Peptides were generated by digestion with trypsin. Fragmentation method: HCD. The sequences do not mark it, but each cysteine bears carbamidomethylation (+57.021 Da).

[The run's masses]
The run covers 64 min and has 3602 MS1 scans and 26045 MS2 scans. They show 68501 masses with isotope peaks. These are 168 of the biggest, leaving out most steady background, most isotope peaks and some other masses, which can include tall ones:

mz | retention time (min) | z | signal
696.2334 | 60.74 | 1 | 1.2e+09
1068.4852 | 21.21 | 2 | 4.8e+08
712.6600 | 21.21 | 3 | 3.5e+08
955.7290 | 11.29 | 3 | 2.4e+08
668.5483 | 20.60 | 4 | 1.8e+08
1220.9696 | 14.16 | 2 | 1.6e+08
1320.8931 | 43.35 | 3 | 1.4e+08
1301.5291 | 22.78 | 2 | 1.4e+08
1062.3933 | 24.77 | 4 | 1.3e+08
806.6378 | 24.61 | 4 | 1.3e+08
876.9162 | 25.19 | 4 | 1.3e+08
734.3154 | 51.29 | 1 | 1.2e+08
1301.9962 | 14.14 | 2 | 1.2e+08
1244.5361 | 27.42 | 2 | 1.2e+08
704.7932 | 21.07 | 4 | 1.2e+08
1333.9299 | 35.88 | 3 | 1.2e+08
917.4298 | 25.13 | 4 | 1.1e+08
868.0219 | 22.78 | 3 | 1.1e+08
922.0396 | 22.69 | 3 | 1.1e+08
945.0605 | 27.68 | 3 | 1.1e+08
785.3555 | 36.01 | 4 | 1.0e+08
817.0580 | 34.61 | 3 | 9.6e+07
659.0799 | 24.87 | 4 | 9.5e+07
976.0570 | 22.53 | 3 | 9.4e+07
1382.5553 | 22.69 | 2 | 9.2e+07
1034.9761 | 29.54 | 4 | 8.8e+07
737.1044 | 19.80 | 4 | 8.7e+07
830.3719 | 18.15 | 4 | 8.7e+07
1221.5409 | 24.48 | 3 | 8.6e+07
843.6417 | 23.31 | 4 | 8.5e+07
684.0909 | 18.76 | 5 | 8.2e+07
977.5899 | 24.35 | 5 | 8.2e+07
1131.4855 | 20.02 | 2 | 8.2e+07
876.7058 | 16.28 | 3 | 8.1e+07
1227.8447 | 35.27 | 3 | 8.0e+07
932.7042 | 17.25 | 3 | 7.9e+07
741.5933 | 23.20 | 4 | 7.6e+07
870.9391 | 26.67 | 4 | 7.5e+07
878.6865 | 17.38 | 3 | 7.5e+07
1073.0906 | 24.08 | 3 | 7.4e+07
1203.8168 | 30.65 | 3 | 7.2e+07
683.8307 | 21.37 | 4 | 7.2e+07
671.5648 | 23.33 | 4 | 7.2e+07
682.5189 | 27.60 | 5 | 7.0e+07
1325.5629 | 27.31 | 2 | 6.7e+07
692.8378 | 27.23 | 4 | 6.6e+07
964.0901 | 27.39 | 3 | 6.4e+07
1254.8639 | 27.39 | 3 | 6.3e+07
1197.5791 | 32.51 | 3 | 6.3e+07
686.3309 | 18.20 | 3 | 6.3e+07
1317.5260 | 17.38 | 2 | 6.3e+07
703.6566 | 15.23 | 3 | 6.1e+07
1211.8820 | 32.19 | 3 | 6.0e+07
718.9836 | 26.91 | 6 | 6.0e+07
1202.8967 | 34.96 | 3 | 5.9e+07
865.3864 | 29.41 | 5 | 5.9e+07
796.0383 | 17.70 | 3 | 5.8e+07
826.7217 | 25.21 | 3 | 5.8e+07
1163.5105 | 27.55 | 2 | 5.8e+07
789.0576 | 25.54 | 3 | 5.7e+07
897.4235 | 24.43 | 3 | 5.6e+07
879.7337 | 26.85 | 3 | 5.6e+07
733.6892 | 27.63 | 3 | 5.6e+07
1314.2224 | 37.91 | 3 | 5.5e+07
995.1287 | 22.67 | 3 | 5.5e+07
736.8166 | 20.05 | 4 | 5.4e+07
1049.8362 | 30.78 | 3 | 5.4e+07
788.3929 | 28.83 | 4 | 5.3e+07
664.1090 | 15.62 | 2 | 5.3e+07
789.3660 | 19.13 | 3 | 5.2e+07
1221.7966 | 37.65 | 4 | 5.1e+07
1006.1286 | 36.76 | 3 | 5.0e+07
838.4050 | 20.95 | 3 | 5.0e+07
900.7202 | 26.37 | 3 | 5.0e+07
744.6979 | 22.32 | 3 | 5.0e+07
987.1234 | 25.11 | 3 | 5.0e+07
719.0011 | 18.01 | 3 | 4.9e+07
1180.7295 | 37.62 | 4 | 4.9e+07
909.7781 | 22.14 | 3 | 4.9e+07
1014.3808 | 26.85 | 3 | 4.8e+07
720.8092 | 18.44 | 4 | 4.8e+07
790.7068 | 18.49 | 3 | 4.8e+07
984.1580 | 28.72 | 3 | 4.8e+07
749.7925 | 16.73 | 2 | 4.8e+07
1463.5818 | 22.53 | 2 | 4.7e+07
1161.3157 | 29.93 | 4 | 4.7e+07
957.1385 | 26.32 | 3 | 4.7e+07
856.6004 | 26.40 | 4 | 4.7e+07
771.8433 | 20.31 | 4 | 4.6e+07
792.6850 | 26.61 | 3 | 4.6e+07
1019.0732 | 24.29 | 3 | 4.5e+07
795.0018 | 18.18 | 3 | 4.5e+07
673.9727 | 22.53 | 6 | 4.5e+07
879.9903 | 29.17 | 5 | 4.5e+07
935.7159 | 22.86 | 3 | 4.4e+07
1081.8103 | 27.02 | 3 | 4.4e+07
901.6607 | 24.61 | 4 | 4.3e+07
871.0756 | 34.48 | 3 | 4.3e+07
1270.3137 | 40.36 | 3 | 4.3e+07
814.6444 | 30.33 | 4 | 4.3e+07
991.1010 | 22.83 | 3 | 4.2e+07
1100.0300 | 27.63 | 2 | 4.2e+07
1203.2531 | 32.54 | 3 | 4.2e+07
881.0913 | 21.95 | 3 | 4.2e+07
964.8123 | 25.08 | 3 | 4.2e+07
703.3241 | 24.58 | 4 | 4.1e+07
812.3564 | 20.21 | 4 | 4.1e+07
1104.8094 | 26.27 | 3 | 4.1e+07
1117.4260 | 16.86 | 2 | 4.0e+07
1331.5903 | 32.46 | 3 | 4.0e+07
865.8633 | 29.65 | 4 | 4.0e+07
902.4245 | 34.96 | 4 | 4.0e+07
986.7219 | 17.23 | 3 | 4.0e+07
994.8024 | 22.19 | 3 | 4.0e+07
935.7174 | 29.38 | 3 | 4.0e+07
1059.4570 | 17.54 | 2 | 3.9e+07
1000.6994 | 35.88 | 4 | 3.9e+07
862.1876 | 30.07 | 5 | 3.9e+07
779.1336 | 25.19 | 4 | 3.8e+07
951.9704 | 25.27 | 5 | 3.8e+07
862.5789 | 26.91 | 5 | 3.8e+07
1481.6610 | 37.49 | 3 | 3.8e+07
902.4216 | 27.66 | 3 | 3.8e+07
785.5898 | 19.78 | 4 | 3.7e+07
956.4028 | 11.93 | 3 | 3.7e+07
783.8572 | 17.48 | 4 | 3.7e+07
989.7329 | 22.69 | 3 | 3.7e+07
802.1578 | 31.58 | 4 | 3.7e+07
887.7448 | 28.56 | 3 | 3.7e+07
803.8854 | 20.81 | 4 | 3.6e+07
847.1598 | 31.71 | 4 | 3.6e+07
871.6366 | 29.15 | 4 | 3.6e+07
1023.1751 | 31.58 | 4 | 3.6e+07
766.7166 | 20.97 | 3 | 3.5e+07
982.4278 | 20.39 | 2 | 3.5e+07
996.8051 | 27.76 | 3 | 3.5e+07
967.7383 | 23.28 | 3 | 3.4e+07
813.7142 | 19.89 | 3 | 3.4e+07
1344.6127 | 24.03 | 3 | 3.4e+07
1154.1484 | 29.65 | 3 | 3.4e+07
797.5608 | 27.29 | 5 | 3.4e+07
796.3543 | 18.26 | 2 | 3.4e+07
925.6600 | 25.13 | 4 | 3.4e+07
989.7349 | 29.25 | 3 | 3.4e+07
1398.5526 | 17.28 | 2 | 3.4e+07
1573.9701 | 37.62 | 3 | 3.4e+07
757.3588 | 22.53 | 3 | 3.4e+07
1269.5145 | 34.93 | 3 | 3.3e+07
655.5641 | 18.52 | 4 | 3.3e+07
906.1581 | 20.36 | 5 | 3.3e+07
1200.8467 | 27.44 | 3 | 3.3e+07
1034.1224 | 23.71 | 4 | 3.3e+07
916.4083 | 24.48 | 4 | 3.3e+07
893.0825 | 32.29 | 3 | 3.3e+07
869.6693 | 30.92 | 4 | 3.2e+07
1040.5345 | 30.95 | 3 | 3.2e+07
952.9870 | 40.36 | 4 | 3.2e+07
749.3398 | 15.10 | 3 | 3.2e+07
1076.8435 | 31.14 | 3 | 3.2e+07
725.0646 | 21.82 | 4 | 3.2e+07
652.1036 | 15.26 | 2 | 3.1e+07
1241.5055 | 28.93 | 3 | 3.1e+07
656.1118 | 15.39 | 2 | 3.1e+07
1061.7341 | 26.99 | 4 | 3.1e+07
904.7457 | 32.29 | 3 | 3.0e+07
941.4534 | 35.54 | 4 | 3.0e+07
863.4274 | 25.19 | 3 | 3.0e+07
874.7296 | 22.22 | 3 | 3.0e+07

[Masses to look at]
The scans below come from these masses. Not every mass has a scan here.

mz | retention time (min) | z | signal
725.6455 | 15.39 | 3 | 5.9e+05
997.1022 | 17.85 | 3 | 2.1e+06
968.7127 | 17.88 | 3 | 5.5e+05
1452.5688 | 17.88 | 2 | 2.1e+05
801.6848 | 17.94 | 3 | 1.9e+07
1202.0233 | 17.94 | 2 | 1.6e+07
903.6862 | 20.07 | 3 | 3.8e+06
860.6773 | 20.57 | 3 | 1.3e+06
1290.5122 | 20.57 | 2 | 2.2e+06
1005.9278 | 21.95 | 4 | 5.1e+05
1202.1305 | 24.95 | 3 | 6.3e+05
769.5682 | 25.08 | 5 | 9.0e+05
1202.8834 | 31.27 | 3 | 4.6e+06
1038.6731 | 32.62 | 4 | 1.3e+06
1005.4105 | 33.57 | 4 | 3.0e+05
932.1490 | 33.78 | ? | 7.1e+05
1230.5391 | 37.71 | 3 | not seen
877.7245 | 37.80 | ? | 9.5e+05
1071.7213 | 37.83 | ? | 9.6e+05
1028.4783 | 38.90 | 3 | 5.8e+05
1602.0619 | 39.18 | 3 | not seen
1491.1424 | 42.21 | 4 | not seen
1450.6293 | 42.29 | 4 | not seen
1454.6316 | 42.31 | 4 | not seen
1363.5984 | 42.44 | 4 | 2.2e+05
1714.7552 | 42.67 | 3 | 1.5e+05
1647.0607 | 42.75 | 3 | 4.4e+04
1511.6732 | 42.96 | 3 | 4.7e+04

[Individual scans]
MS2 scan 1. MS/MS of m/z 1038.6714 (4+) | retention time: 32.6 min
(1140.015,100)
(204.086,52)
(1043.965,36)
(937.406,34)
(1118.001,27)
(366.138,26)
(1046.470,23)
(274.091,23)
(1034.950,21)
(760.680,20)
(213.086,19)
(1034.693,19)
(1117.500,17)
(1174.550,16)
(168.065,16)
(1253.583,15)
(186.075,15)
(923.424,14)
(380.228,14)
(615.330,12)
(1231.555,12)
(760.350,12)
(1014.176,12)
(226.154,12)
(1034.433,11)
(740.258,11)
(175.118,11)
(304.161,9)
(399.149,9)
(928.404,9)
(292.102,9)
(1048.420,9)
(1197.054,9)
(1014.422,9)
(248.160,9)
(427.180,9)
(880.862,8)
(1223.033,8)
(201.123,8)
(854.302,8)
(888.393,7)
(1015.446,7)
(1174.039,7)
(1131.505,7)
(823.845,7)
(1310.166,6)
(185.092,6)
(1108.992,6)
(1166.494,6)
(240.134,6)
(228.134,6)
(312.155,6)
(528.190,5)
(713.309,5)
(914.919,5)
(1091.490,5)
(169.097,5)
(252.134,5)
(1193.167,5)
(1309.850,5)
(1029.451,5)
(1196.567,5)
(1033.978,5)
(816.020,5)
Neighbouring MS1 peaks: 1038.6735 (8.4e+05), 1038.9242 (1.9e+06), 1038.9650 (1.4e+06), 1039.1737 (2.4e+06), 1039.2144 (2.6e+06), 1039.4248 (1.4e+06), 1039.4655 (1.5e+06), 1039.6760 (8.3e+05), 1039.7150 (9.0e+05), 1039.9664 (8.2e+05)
Top candidate: KPAT(+79.97)PAEDDEDDDIDLFGS(+79.97)DNEEEDKEAAQLREER
Probability correct: 0.80
Assignments: {"175.118": "y1", "226.154": "b2", "304.161": "y2", "380.228": "b4-H3PO4", "528.190": "int. PAEDD", "615.330": "y10^2", "740.258": "b13^2", "854.302": "b15^2", "914.919": "y15-NH3^2", "923.424": "y15^2", "1014.176": "prec-H3PO4^4", "1014.422": "prec-H3PO4^4+i", "1015.446": "y17-H3PO4^2", "1034.433": "prec-NH3^4", "1043.965": "y18-H3PO4^2", "1117.500": "y19-H3PO4^2", "1118.001": "y19-H3PO4^2+i", "1166.494": "y19^2", "1174.039": "y20-H3PO4^2", "1174.550": "y20-H3PO4^2+i", "1193.167": "y30^3", "1223.033": "y20^2", "1231.555": "y21-H3PO4^2"}

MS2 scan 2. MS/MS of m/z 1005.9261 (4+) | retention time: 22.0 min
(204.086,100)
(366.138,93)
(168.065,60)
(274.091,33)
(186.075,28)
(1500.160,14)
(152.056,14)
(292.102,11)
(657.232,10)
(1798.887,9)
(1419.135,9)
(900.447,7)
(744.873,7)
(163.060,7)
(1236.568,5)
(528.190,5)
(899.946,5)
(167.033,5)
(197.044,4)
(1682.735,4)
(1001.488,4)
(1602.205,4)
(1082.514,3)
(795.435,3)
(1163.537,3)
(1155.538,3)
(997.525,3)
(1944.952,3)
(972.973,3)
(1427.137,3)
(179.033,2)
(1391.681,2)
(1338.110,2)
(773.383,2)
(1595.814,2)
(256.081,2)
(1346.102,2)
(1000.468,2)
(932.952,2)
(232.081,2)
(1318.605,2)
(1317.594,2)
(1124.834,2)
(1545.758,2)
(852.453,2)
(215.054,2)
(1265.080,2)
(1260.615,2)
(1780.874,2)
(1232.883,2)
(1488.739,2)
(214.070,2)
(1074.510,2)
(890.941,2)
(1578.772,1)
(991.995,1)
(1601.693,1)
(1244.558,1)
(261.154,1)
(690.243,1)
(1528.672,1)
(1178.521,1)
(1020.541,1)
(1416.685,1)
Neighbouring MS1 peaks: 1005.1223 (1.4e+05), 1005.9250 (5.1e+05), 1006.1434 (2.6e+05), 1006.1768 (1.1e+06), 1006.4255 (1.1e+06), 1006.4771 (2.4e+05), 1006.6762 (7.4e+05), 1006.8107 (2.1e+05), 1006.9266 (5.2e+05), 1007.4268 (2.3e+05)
Top candidate: unidentified

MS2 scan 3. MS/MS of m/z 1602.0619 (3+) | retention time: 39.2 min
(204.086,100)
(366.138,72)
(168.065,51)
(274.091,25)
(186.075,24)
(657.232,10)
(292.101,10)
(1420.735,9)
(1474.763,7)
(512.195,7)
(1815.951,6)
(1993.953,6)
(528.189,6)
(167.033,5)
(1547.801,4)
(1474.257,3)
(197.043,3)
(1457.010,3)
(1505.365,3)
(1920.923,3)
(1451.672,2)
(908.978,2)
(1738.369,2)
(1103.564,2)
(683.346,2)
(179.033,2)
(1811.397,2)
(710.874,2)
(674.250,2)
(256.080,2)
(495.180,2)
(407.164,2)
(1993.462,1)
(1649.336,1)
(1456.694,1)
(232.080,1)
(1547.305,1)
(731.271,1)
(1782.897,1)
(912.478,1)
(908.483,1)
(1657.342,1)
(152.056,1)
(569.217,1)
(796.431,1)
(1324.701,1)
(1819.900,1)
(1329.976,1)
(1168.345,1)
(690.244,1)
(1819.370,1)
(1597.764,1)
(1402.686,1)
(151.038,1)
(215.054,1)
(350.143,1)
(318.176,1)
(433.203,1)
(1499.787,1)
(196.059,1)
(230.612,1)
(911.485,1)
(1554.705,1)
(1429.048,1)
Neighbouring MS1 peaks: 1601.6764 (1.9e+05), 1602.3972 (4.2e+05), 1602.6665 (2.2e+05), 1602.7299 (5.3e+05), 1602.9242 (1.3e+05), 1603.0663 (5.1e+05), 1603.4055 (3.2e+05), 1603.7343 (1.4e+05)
Top candidate: IADTN(+2059.73)ITSIPQGLPPSLTELHLDGNK
Probability correct: 0.90
Assignments: {"168.065": "ox HexNAc-2H2O", "186.075": "ox HexNAc-H2O", "204.086": "ox HexNAc", "274.091": "ox NeuAc-H2O", "292.101": "ox NeuAc", "318.176": "y3", "366.138": "ox HexHexNAc", "433.203": "y4", "512.195": "ox HexHexNAcFuc", "528.189": "ox Hex2HexNAc", "657.232": "ox HexHexNAcNeuAc", "683.346": "y6", "710.874": "y13^2", "796.431": "y7", "908.483": "y17^2", "908.978": "y17^2+i", "911.485": "b9-H2O", "912.478": "b9-NH3", "1324.701": "b13", "1420.735": "y13", "1474.257": "Y1^2", "1474.763": "Y1^2+i", "1547.305": "Y1+Fuc^2", "1547.801": "Y1+Fuc^2+i", "1815.951": "y17"}

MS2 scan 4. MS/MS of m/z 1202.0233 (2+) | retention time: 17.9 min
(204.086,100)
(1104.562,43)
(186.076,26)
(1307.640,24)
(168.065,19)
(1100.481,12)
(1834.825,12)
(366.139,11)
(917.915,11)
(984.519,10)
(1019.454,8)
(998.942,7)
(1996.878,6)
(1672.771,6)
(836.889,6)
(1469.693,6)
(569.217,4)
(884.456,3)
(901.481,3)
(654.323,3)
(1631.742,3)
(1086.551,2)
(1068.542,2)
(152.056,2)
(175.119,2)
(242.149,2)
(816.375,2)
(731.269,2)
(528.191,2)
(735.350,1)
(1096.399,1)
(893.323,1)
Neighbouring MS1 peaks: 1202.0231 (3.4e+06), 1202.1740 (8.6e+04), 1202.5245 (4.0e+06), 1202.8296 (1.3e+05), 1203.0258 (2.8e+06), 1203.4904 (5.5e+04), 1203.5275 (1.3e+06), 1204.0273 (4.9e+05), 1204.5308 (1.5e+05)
Top candidate: LQLSNGN(+1501.56)R
Probability correct: 0.90
Assignments: {"168.065": "ox HexNAc-2H2O", "175.119": "y1", "186.076": "ox HexNAc-H2O", "204.086": "ox HexNAc", "242.149": "b2", "366.139": "ox HexHexNAc", "528.191": "ox Hex2HexNAc", "654.323": "Y2^2", "735.350": "Y3^2", "816.375": "Y4^2", "901.481": "Y0", "1104.562": "Y1", "1307.640": "Y2", "1469.693": "Y3", "1631.742": "Y4"}

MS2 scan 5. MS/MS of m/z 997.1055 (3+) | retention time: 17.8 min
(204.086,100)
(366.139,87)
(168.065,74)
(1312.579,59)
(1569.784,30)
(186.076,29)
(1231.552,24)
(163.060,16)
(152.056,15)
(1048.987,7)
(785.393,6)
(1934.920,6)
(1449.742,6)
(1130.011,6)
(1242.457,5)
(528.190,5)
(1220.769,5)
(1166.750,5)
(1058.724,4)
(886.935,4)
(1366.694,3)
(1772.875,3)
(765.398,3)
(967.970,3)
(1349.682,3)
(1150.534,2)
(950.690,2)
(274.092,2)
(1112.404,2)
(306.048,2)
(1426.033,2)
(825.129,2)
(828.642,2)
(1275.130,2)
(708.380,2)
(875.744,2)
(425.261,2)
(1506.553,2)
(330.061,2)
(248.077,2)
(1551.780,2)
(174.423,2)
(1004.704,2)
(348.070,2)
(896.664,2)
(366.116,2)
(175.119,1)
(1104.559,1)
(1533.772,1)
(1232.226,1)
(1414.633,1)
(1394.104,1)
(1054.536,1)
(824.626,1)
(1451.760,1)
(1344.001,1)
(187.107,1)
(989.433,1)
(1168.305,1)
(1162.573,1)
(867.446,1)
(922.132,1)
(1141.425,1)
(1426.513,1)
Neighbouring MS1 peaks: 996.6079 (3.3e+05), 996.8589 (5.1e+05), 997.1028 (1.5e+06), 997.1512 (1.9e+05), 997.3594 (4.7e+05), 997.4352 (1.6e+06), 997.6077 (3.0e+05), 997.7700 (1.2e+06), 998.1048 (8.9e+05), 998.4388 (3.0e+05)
Top candidate: VVN(+1622.58)STTGPGEHLR
Probability correct: 0.90
Assignments: {"168.065": "ox HexNAc-2H2O", "175.119": "y1", "186.076": "ox HexNAc-H2O", "204.086": "ox HexNAc", "366.139": "ox HexHexNAc", "425.261": "y3", "528.190": "ox Hex2HexNAc", "708.380": "y6", "765.398": "y7", "785.393": "Y1^2", "886.935": "Y2^2", "967.970": "Y3^2", "1048.987": "Y4^2", "1054.536": "y10", "1130.011": "Y5^2", "1366.694": "Y0", "1569.784": "Y1", "1772.875": "Y2", "1934.920": "Y3"}

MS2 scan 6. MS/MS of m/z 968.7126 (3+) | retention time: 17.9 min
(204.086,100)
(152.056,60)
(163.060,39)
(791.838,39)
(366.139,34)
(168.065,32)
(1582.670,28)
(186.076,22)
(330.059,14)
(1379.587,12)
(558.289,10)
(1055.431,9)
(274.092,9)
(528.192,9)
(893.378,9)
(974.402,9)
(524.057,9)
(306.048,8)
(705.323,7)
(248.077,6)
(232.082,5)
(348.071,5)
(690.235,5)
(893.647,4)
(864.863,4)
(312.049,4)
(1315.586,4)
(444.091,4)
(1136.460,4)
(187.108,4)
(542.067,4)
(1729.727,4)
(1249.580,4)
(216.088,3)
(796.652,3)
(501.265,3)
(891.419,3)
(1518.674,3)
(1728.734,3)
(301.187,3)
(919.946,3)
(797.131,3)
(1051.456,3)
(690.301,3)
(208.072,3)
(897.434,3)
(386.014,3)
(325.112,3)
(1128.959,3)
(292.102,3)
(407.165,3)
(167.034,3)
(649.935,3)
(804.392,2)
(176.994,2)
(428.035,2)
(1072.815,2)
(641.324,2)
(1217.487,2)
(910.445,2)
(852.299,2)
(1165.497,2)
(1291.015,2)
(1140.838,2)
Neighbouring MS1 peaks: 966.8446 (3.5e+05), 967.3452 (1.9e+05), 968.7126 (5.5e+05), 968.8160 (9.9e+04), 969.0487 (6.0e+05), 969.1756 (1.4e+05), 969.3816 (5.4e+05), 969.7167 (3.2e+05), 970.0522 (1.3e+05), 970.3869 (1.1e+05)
Top candidate: DVNCSVM(+15.99)GPQEK with an N-glycan of about 1525 Da, composition not settled
Probability correct: 0.90
Assignments: {"168.065": "ox HexNAc-2H2O", "186.076": "ox HexNAc-H2O", "187.108": "a2", "204.086": "ox HexNAc", "366.139": "ox HexHexNAc", "501.265": "y4", "528.192": "ox Hex2HexNAc", "558.289": "y5", "641.324": "y6-CH4SO", "649.935": "Y3^3", "690.301": "Y0^2", "705.323": "y6", "791.838": "Y1^2", "804.392": "y7", "864.863": "Y1+Fuc^2", "891.419": "y8", "893.378": "Y2^2", "974.402": "Y3^2", "1051.456": "y9", "1055.431": "Y4^2", "1136.460": "Y5^2", "1165.497": "y10", "1379.587": "Y0", "1582.670": "Y1", "1728.734": "Y1+Fuc", "1729.727": "Y1+Fuc+i"}

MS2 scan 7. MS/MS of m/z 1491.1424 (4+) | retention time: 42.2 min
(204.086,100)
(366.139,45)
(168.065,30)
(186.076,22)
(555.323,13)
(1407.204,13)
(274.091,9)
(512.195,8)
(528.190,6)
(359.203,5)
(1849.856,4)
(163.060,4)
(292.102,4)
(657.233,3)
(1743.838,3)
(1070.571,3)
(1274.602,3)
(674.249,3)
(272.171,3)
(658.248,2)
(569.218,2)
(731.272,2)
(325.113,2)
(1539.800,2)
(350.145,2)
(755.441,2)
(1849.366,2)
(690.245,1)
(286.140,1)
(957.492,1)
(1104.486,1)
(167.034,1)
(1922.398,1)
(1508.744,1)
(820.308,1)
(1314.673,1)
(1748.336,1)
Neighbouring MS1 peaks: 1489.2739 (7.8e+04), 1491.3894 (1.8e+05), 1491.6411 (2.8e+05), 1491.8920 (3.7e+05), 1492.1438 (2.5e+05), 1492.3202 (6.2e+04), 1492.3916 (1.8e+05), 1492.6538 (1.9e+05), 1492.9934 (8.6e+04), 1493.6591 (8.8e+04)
Top candidate: none found

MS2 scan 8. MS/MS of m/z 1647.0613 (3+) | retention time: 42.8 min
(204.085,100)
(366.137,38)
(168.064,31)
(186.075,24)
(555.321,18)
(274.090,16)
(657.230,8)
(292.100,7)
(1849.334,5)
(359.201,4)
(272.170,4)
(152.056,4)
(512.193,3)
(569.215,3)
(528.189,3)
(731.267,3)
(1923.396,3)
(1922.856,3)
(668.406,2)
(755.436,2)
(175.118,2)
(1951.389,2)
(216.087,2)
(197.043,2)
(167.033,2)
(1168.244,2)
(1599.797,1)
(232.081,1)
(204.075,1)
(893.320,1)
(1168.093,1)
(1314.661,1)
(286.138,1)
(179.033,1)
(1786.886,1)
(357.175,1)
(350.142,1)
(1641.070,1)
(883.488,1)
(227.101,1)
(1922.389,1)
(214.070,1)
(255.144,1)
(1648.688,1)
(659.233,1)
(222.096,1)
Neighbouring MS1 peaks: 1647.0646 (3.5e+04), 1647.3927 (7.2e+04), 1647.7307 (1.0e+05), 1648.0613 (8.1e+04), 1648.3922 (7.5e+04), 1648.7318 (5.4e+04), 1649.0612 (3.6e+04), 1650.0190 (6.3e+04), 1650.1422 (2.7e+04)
Top candidate: DAVAFTCEPETQDATYLWWVNNQSLPVSPR carrying about 1445 Da of N-glycan of unsettled composition
Probability correct: 0.90
Assignments: {"168.064": "ox HexNAc-2H2O", "175.118": "y1", "186.075": "ox HexNAc-H2O", "204.085": "ox HexNAc", "227.101": "int. EP", "255.144": "y2-NH3", "272.170": "y2", "286.138": "b3", "357.175": "b4", "359.201": "y3", "366.137": "ox HexHexNAc", "512.193": "ox HexHexNAcFuc", "528.189": "ox Hex2HexNAc", "555.321": "y5", "668.406": "y6", "755.436": "y7", "883.488": "y8", "1849.334": "Y1^2", "1922.389": "Y1+Fuc^2"}

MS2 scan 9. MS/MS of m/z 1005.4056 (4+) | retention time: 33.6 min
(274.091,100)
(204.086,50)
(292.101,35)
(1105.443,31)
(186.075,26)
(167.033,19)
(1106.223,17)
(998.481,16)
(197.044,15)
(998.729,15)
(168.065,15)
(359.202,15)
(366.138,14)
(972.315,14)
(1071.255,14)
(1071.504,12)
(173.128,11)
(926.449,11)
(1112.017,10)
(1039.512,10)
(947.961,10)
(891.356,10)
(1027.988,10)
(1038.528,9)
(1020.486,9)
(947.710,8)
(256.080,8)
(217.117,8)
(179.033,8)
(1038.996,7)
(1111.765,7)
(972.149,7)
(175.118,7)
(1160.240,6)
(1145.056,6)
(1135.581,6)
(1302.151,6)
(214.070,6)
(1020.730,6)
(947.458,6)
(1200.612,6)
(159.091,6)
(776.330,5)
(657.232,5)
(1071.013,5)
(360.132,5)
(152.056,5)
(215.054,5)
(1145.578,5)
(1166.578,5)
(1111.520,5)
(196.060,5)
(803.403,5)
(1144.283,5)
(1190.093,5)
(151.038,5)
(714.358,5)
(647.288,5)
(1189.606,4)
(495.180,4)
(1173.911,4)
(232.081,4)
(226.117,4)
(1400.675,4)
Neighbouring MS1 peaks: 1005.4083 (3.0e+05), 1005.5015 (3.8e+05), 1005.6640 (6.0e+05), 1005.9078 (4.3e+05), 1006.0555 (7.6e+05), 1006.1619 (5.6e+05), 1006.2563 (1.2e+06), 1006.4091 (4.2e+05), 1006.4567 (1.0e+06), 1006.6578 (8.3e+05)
Top candidate: AQCIYTGGSSYTCSCLPGFSGDGQACQDVDECQPSR
Probability correct: 0.60
Assignments: {"175.118": "y1", "359.202": "y3", "360.132": "b3", "647.288": "y5", "776.330": "y6", "891.356": "y7", "1105.443": "y9"}

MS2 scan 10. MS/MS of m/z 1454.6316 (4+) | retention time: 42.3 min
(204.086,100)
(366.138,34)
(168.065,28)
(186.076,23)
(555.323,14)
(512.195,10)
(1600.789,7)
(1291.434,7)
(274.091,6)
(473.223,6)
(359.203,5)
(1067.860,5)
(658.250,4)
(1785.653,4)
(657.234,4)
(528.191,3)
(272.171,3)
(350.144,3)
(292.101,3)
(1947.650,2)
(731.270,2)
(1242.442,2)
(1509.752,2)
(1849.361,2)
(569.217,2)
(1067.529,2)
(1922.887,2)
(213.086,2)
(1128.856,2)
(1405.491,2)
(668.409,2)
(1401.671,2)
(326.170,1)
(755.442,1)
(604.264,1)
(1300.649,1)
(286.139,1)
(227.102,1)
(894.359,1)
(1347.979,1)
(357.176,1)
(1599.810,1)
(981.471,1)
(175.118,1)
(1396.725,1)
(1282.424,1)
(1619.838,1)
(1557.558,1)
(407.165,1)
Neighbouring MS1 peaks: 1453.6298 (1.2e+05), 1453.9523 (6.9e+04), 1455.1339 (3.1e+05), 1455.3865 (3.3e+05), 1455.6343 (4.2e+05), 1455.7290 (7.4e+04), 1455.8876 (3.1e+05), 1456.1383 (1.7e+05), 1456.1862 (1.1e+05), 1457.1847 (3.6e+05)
Top candidate: no peptide assigned

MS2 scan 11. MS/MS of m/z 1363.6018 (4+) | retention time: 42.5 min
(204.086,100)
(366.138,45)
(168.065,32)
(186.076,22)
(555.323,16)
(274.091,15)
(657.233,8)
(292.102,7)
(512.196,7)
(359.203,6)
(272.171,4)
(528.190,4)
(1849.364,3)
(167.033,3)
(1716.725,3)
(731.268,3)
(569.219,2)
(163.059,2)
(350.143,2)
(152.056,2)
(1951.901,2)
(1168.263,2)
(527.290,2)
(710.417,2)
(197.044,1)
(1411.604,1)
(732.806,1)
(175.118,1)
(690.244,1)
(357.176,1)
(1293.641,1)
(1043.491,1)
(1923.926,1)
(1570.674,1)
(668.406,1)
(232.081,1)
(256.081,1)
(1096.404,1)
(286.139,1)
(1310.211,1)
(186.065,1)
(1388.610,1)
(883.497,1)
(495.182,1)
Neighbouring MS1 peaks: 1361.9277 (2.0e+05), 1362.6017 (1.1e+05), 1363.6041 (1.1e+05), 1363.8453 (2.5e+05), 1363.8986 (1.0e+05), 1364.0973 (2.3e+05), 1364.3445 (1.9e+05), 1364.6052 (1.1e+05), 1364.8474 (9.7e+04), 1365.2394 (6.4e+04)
Top candidate: unassigned

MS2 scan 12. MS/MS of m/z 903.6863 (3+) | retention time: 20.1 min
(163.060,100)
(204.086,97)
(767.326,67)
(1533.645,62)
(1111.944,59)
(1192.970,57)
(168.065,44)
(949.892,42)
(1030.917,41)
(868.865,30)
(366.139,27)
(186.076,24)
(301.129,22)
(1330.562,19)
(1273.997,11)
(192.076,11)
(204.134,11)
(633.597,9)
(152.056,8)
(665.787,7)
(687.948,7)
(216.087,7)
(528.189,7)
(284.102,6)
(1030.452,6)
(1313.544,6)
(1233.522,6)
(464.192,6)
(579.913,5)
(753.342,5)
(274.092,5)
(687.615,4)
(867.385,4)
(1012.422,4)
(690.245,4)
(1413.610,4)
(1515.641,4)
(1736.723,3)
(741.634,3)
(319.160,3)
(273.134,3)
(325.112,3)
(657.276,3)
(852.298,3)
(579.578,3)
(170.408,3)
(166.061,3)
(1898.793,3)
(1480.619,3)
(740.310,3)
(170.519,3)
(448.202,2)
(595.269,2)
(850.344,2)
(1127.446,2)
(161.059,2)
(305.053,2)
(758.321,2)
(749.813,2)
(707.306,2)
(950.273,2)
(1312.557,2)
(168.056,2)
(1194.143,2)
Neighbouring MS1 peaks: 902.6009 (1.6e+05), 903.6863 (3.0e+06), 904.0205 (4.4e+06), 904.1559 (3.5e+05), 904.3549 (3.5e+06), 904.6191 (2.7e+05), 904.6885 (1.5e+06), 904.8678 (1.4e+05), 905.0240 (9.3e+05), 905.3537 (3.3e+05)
Top candidate: YHYN(+1378.48)GTFEDGK
Probability correct: 0.90
Assignments: {"168.065": "ox HexNAc-2H2O", "186.076": "ox HexNAc-H2O", "204.086": "ox HexNAc", "204.134": "y2", "273.134": "a2", "301.129": "b2", "319.160": "y3", "366.139": "ox HexHexNAc", "448.202": "y4", "464.192": "b3", "528.189": "ox Hex2HexNAc", "579.578": "Y2^3", "579.913": "Y2^3+i", "595.269": "y5", "633.597": "Y3^3", "665.787": "Y0^2", "687.615": "Y4^3", "687.948": "Y4^3+i", "741.634": "Y5^3", "753.342": "y7", "767.326": "Y1^2", "850.344": "y8-NH3", "867.385": "y8", "868.865": "Y2^2", "949.892": "Y3^2", "1012.422": "b8", "1030.452": "y9", "1030.917": "Y4^2", "1111.944": "Y5^2", "1127.446": "b9", "1330.562": "Y0", "1533.645": "Y1", "1736.723": "Y2", "1898.793": "Y3"}

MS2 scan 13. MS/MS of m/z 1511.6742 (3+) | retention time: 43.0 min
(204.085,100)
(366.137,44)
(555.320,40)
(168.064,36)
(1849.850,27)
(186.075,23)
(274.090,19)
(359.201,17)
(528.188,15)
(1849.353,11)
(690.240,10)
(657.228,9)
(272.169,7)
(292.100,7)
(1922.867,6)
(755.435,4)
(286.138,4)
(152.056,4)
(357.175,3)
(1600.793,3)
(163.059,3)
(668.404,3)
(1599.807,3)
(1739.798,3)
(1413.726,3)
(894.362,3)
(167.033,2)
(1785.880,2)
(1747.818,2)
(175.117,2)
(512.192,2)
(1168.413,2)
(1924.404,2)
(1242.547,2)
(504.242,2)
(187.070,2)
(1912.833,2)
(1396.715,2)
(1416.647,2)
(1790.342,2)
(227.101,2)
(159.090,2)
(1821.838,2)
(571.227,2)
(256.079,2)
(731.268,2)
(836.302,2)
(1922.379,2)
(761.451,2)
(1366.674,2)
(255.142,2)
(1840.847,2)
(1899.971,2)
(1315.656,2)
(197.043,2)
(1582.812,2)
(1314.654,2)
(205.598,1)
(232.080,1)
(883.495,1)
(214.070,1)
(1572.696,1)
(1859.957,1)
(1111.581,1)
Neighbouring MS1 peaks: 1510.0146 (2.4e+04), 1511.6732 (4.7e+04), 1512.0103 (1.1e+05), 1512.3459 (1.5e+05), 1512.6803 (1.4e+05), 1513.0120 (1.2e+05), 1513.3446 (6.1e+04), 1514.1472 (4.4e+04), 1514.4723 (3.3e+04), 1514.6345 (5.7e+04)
Top candidate: DAVAFTCEPETQDATYLWWVNNQSLPVSPR plus an N-glycan near 1038 Da; its composition is open
Probability correct: 0.90
Assignments: {"159.090": "W immonium", "168.064": "ox HexNAc-2H2O", "175.117": "y1", "186.075": "ox HexNAc-H2O", "187.070": "b2", "204.085": "ox HexNAc", "227.101": "int. EP", "255.142": "y2-NH3", "272.169": "y2", "286.138": "b3", "357.175": "b4", "359.201": "y3", "366.137": "ox HexHexNAc", "504.242": "b5", "512.192": "ox HexHexNAcFuc", "528.188": "ox Hex2HexNAc", "555.320": "y5", "571.227": "int. PETQD", "668.404": "y6", "755.435": "y7", "883.495": "y8", "894.362": "b8", "1111.581": "y10", "1396.715": "y12", "1582.812": "y13", "1747.818": "Y0^2", "1849.353": "Y1^2", "1849.850": "Y1^2+i", "1922.379": "Y1+Fuc^2", "1922.867": "Y1+Fuc^2+i"}

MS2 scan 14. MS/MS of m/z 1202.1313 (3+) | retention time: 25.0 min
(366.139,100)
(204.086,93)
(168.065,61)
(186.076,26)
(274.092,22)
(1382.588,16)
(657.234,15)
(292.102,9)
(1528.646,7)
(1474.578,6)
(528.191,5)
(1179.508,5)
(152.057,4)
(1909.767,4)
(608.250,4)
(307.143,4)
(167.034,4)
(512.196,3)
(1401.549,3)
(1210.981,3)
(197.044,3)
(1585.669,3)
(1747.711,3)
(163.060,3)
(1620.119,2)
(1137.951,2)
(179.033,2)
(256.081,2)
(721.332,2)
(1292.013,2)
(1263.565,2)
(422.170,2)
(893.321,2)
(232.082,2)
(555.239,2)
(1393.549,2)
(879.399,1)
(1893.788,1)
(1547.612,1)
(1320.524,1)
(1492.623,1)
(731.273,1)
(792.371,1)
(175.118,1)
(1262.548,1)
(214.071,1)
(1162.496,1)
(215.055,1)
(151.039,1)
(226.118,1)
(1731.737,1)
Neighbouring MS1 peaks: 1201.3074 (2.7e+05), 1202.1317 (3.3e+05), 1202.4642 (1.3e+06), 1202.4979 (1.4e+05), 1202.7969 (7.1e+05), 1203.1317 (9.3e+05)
Top candidate: GN(+2424.87)ESALWDCK
Probability correct: 0.90
Assignments: {"168.065": "ox HexNAc-2H2O", "186.076": "ox HexNAc-H2O", "204.086": "ox HexNAc", "274.092": "ox NeuAc-H2O", "292.102": "ox NeuAc", "307.143": "y2", "366.139": "ox HexHexNAc", "422.170": "y3", "512.196": "ox HexHexNAcFuc", "528.191": "ox Hex2HexNAc", "555.239": "b6-NH3", "608.250": "y4", "657.234": "ox HexHexNAcNeuAc", "721.332": "y5", "792.371": "y6", "879.399": "y7", "1179.508": "Y0", "1382.588": "Y1", "1528.646": "Y1+Fuc", "1585.669": "Y2", "1731.737": "Y2+Fuc", "1747.711": "Y3", "1909.767": "Y4"}

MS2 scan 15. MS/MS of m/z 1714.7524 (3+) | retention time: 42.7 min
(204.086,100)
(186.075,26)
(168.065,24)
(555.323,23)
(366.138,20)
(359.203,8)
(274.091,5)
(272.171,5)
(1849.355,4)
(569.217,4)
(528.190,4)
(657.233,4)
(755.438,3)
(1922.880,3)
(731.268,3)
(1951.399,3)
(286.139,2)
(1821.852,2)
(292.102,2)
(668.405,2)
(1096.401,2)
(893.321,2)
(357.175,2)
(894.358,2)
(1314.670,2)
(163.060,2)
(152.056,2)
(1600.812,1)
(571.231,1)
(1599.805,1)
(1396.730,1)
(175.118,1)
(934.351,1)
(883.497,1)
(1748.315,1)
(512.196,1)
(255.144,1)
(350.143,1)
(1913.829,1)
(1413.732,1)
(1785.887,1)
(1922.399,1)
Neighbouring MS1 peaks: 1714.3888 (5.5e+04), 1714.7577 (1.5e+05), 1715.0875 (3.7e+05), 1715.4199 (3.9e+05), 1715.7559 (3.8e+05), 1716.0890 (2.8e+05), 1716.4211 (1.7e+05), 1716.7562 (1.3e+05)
Top candidate: no confident match

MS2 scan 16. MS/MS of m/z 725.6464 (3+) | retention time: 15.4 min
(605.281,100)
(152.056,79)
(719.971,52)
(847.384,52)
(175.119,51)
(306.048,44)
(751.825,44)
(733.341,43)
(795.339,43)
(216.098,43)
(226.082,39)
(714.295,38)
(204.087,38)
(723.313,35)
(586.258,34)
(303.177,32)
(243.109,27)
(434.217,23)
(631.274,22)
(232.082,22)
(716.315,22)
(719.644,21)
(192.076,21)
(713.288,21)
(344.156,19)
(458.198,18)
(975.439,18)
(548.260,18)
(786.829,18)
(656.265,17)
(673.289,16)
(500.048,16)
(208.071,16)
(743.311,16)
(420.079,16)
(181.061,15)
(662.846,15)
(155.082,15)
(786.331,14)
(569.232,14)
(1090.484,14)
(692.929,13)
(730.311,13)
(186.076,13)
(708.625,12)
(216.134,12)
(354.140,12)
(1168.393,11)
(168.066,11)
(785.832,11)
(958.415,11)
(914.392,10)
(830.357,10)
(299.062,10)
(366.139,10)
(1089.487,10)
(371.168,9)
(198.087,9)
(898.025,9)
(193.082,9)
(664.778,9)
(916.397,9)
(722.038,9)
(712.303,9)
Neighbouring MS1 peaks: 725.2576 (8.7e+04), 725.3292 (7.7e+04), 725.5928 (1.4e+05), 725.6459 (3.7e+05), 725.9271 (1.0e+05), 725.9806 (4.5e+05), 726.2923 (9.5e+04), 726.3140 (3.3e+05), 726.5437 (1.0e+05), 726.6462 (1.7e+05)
Top candidate: no peptide assigned

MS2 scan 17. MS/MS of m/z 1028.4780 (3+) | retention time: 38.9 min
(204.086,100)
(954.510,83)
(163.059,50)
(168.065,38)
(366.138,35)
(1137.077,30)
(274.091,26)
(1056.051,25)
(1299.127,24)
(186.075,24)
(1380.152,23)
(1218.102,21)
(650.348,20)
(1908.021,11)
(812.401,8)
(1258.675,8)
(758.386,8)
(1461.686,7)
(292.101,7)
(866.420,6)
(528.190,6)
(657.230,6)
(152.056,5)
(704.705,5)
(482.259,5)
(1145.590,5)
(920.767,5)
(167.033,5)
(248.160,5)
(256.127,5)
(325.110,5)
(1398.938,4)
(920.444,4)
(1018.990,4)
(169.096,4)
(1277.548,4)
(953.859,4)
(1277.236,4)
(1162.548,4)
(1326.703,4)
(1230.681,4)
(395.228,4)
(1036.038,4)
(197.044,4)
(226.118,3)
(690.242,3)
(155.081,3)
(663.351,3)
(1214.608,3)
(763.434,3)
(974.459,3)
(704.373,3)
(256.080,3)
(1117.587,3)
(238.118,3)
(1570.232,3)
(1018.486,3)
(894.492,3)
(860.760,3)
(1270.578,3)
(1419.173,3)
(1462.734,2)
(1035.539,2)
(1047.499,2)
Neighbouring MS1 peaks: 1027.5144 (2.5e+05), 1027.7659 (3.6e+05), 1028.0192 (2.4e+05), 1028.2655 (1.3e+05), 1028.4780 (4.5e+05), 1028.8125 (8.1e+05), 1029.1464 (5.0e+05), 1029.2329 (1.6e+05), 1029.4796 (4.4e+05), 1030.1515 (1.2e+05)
Top candidate: ARLNWTSLLPASFTK plus an N-glycan near 1378 Da; its composition is open
Probability correct: 0.90
Assignments: {"168.065": "ox HexNAc-2H2O", "169.096": "int. PA", "186.075": "ox HexNAc-H2O", "204.086": "ox HexNAc", "238.118": "int. PAS-H2O", "248.160": "y2", "256.127": "int. PAS", "366.138": "ox HexHexNAc", "395.228": "y3", "482.259": "y4", "528.190": "ox Hex2HexNAc", "650.348": "y6", "704.373": "Y2^3", "704.705": "Y2^3+i", "758.386": "Y3^3", "763.434": "y7", "812.401": "b7-NH3", "866.420": "Y5^3", "954.510": "Y1^2", "1056.051": "Y2^2", "1137.077": "Y3^2", "1218.102": "Y4^2", "1299.127": "Y5^2", "1908.021": "Y1"}

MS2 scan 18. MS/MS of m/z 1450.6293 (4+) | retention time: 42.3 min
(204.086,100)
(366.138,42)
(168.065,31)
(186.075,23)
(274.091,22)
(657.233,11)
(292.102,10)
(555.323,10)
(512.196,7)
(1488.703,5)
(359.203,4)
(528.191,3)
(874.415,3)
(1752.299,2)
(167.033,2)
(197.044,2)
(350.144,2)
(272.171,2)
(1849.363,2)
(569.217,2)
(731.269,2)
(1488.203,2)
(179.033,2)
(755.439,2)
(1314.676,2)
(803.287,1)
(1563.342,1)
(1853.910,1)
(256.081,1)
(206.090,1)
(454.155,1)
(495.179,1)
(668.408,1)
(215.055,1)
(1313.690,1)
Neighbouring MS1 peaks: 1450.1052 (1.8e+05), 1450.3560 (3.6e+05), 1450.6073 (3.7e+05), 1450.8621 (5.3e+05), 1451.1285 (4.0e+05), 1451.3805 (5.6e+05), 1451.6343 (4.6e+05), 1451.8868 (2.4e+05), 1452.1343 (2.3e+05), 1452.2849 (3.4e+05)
Top candidate: no reliable match

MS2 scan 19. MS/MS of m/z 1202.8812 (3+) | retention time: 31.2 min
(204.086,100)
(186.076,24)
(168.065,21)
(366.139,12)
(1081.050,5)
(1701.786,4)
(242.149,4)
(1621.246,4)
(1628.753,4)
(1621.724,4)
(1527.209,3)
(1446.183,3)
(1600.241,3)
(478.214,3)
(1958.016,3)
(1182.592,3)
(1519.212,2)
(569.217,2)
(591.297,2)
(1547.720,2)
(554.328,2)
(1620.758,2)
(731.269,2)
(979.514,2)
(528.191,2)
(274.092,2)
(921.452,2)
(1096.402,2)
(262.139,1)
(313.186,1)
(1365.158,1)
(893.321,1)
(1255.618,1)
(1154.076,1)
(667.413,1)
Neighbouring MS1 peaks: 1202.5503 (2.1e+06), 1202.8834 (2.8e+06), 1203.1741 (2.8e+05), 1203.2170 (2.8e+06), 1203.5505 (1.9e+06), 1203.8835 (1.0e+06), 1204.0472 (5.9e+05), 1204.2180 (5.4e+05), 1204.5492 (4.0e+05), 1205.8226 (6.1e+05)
Top candidate: LQLQALQQN(+1647.61)GSSVLSEDK isolated at M+1
Probability correct: 0.90
Assignments: {"168.065": "ox HexNAc-2H2O", "186.076": "ox HexNAc-H2O", "204.086": "ox HexNAc", "242.149": "b2", "262.139": "y2", "313.186": "int. LQA", "366.139": "ox HexHexNAc", "478.214": "y4", "528.191": "ox Hex2HexNAc", "554.328": "b5", "591.297": "y5", "667.413": "b6", "921.452": "y9", "979.514": "Y0^2", "1081.050": "Y1^2", "1154.076": "Y1+Fuc^2", "1182.592": "Y2^2", "1255.618": "Y2+Fuc^2", "1958.016": "Y0"}

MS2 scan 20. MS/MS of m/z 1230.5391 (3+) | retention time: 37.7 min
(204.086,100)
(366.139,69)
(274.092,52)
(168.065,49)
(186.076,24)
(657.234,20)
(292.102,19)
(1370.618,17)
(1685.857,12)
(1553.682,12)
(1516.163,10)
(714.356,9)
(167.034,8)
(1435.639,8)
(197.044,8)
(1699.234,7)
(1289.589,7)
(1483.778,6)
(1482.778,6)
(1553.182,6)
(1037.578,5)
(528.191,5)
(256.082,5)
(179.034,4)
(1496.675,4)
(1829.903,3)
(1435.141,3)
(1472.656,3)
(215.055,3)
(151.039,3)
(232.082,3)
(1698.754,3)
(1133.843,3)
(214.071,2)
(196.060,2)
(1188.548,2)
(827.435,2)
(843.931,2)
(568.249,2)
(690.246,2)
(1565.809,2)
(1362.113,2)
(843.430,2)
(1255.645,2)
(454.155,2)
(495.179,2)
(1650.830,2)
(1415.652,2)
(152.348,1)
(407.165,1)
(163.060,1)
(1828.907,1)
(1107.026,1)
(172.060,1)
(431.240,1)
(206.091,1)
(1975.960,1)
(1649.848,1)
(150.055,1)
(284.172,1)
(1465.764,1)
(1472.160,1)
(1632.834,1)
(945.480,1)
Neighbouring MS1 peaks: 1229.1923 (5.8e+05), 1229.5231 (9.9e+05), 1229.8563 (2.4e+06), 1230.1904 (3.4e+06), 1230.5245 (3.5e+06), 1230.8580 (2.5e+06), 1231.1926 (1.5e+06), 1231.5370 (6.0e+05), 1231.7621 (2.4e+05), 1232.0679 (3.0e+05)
Top candidate: NLSMPLLPADFHK plus an N-glycan near 2206 Da; its composition is open, taking the precursor as the M+1 isotope peak
Probability correct: 0.90
Assignments: {"168.065": "ox HexNAc-2H2O", "186.076": "ox HexNAc-H2O", "204.086": "ox HexNAc", "274.092": "ox NeuAc-H2O", "284.172": "y2", "292.102": "ox NeuAc", "366.139": "ox HexHexNAc", "431.240": "y3", "528.191": "ox Hex2HexNAc", "568.249": "int. PADFH", "657.234": "ox HexHexNAcNeuAc", "714.356": "y6", "827.435": "y7", "843.430": "Y1^2", "843.931": "Y1^2+i", "1037.578": "y9", "1107.026": "Y4^2", "1255.645": "y11", "1482.778": "Y0", "1483.778": "Y0+i", "1685.857": "Y1"}

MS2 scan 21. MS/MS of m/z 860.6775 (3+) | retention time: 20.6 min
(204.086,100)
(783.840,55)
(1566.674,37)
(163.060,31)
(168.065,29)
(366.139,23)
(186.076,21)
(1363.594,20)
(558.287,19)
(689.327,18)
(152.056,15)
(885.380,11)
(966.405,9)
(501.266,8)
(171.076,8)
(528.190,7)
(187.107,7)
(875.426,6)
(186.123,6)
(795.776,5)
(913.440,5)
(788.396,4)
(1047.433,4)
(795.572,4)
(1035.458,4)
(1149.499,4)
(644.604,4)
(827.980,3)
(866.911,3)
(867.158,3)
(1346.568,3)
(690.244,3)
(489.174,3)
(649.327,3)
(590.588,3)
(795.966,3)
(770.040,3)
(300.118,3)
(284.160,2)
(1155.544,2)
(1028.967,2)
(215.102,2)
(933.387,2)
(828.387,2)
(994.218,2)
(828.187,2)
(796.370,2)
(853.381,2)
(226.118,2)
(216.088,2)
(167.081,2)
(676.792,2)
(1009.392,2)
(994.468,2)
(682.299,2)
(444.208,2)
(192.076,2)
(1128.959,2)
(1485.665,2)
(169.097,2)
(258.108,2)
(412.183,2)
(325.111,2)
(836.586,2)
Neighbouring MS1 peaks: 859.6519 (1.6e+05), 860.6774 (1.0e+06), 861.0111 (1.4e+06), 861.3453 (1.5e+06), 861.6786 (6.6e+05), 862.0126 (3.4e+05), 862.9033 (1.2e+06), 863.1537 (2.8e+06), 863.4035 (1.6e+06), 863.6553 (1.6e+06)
Top candidate: DVN(+1216.42)CSVMGPQEK
Probability correct: 0.90
Assignments: {"168.065": "ox HexNAc-2H2O", "186.076": "ox HexNAc-H2O", "187.107": "a2", "204.086": "ox HexNAc", "215.102": "b2", "226.118": "int. PQ", "258.108": "int. QE", "366.139": "ox HexHexNAc", "412.183": "int. GPQE", "489.174": "b4", "501.266": "y4", "528.190": "ox Hex2HexNAc", "558.287": "y5", "590.588": "Y2^3", "644.604": "Y3^3", "682.299": "Y0^2", "689.327": "y6", "783.840": "Y1^2", "788.396": "y7", "875.426": "y8", "885.380": "Y2^2", "966.405": "Y3^2", "1035.458": "y9", "1047.433": "Y4^2", "1149.499": "y10", "1363.594": "Y0", "1566.674": "Y1"}

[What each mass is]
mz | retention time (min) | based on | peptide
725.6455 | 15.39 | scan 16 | unlabelled
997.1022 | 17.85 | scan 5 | VVN(+1622.58)STTGPGEHLR
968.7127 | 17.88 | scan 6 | DVNCSVM(+15.99)GPQEK with an N-glycan of about 1525 Da, composition not settled
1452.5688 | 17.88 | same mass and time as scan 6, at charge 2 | DVNCSVM(+15.99)GPQEK with an N-glycan of about 1525 Da, composition not settled
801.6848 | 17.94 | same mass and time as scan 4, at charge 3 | LQLSNGN(+1501.56)R
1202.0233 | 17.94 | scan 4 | LQLSNGN(+1501.56)R
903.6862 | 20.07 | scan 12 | YHYN(+1378.48)GTFEDGK
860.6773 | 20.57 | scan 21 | DVN(+1216.42)CSVMGPQEK
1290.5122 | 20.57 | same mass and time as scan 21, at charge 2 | DVN(+1216.42)CSVMGPQEK
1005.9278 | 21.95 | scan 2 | unlabelled
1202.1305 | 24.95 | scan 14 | GN(+2424.87)ESALWDCK
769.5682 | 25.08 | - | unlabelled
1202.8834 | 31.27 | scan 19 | LQLQALQQN(+1647.61)GSSVLSEDK isolated at M+1
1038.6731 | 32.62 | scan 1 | KPAT(+79.97)PAEDDEDDDIDLFGS(+79.97)DNEEEDKEAAQLREER (uncertain)
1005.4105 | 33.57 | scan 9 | AQCIYTGGSSYTCSCLPGFSGDGQACQDVDECQPSR (uncertain)
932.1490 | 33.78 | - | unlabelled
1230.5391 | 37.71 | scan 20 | NLSMPLLPADFHK carrying about 2206 Da of N-glycan of unsettled composition, taking the precursor as the M+1 isotope peak
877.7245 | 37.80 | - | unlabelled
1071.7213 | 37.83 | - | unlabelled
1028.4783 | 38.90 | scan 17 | ARLNWTSLLPASFTK carrying about 1378 Da of N-glycan of unsettled composition
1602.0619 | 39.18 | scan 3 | IADTN(+2059.73)ITSIPQGLPPSLTELHLDGNK
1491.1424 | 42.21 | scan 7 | unlabelled
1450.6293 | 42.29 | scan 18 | unlabelled
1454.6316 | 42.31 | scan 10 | unlabelled
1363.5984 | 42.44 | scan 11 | unlabelled
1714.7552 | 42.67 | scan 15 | unlabelled
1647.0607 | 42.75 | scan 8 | DAVAFTCEPETQDATYLWWVNNQSLPVSPR with an N-glycan of about 1445 Da, composition not settled
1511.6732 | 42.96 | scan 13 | DAVAFTCEPETQDATYLWWVNNQSLPVSPR, glycosylated (about 1038 Da of glycan, composition uncertain)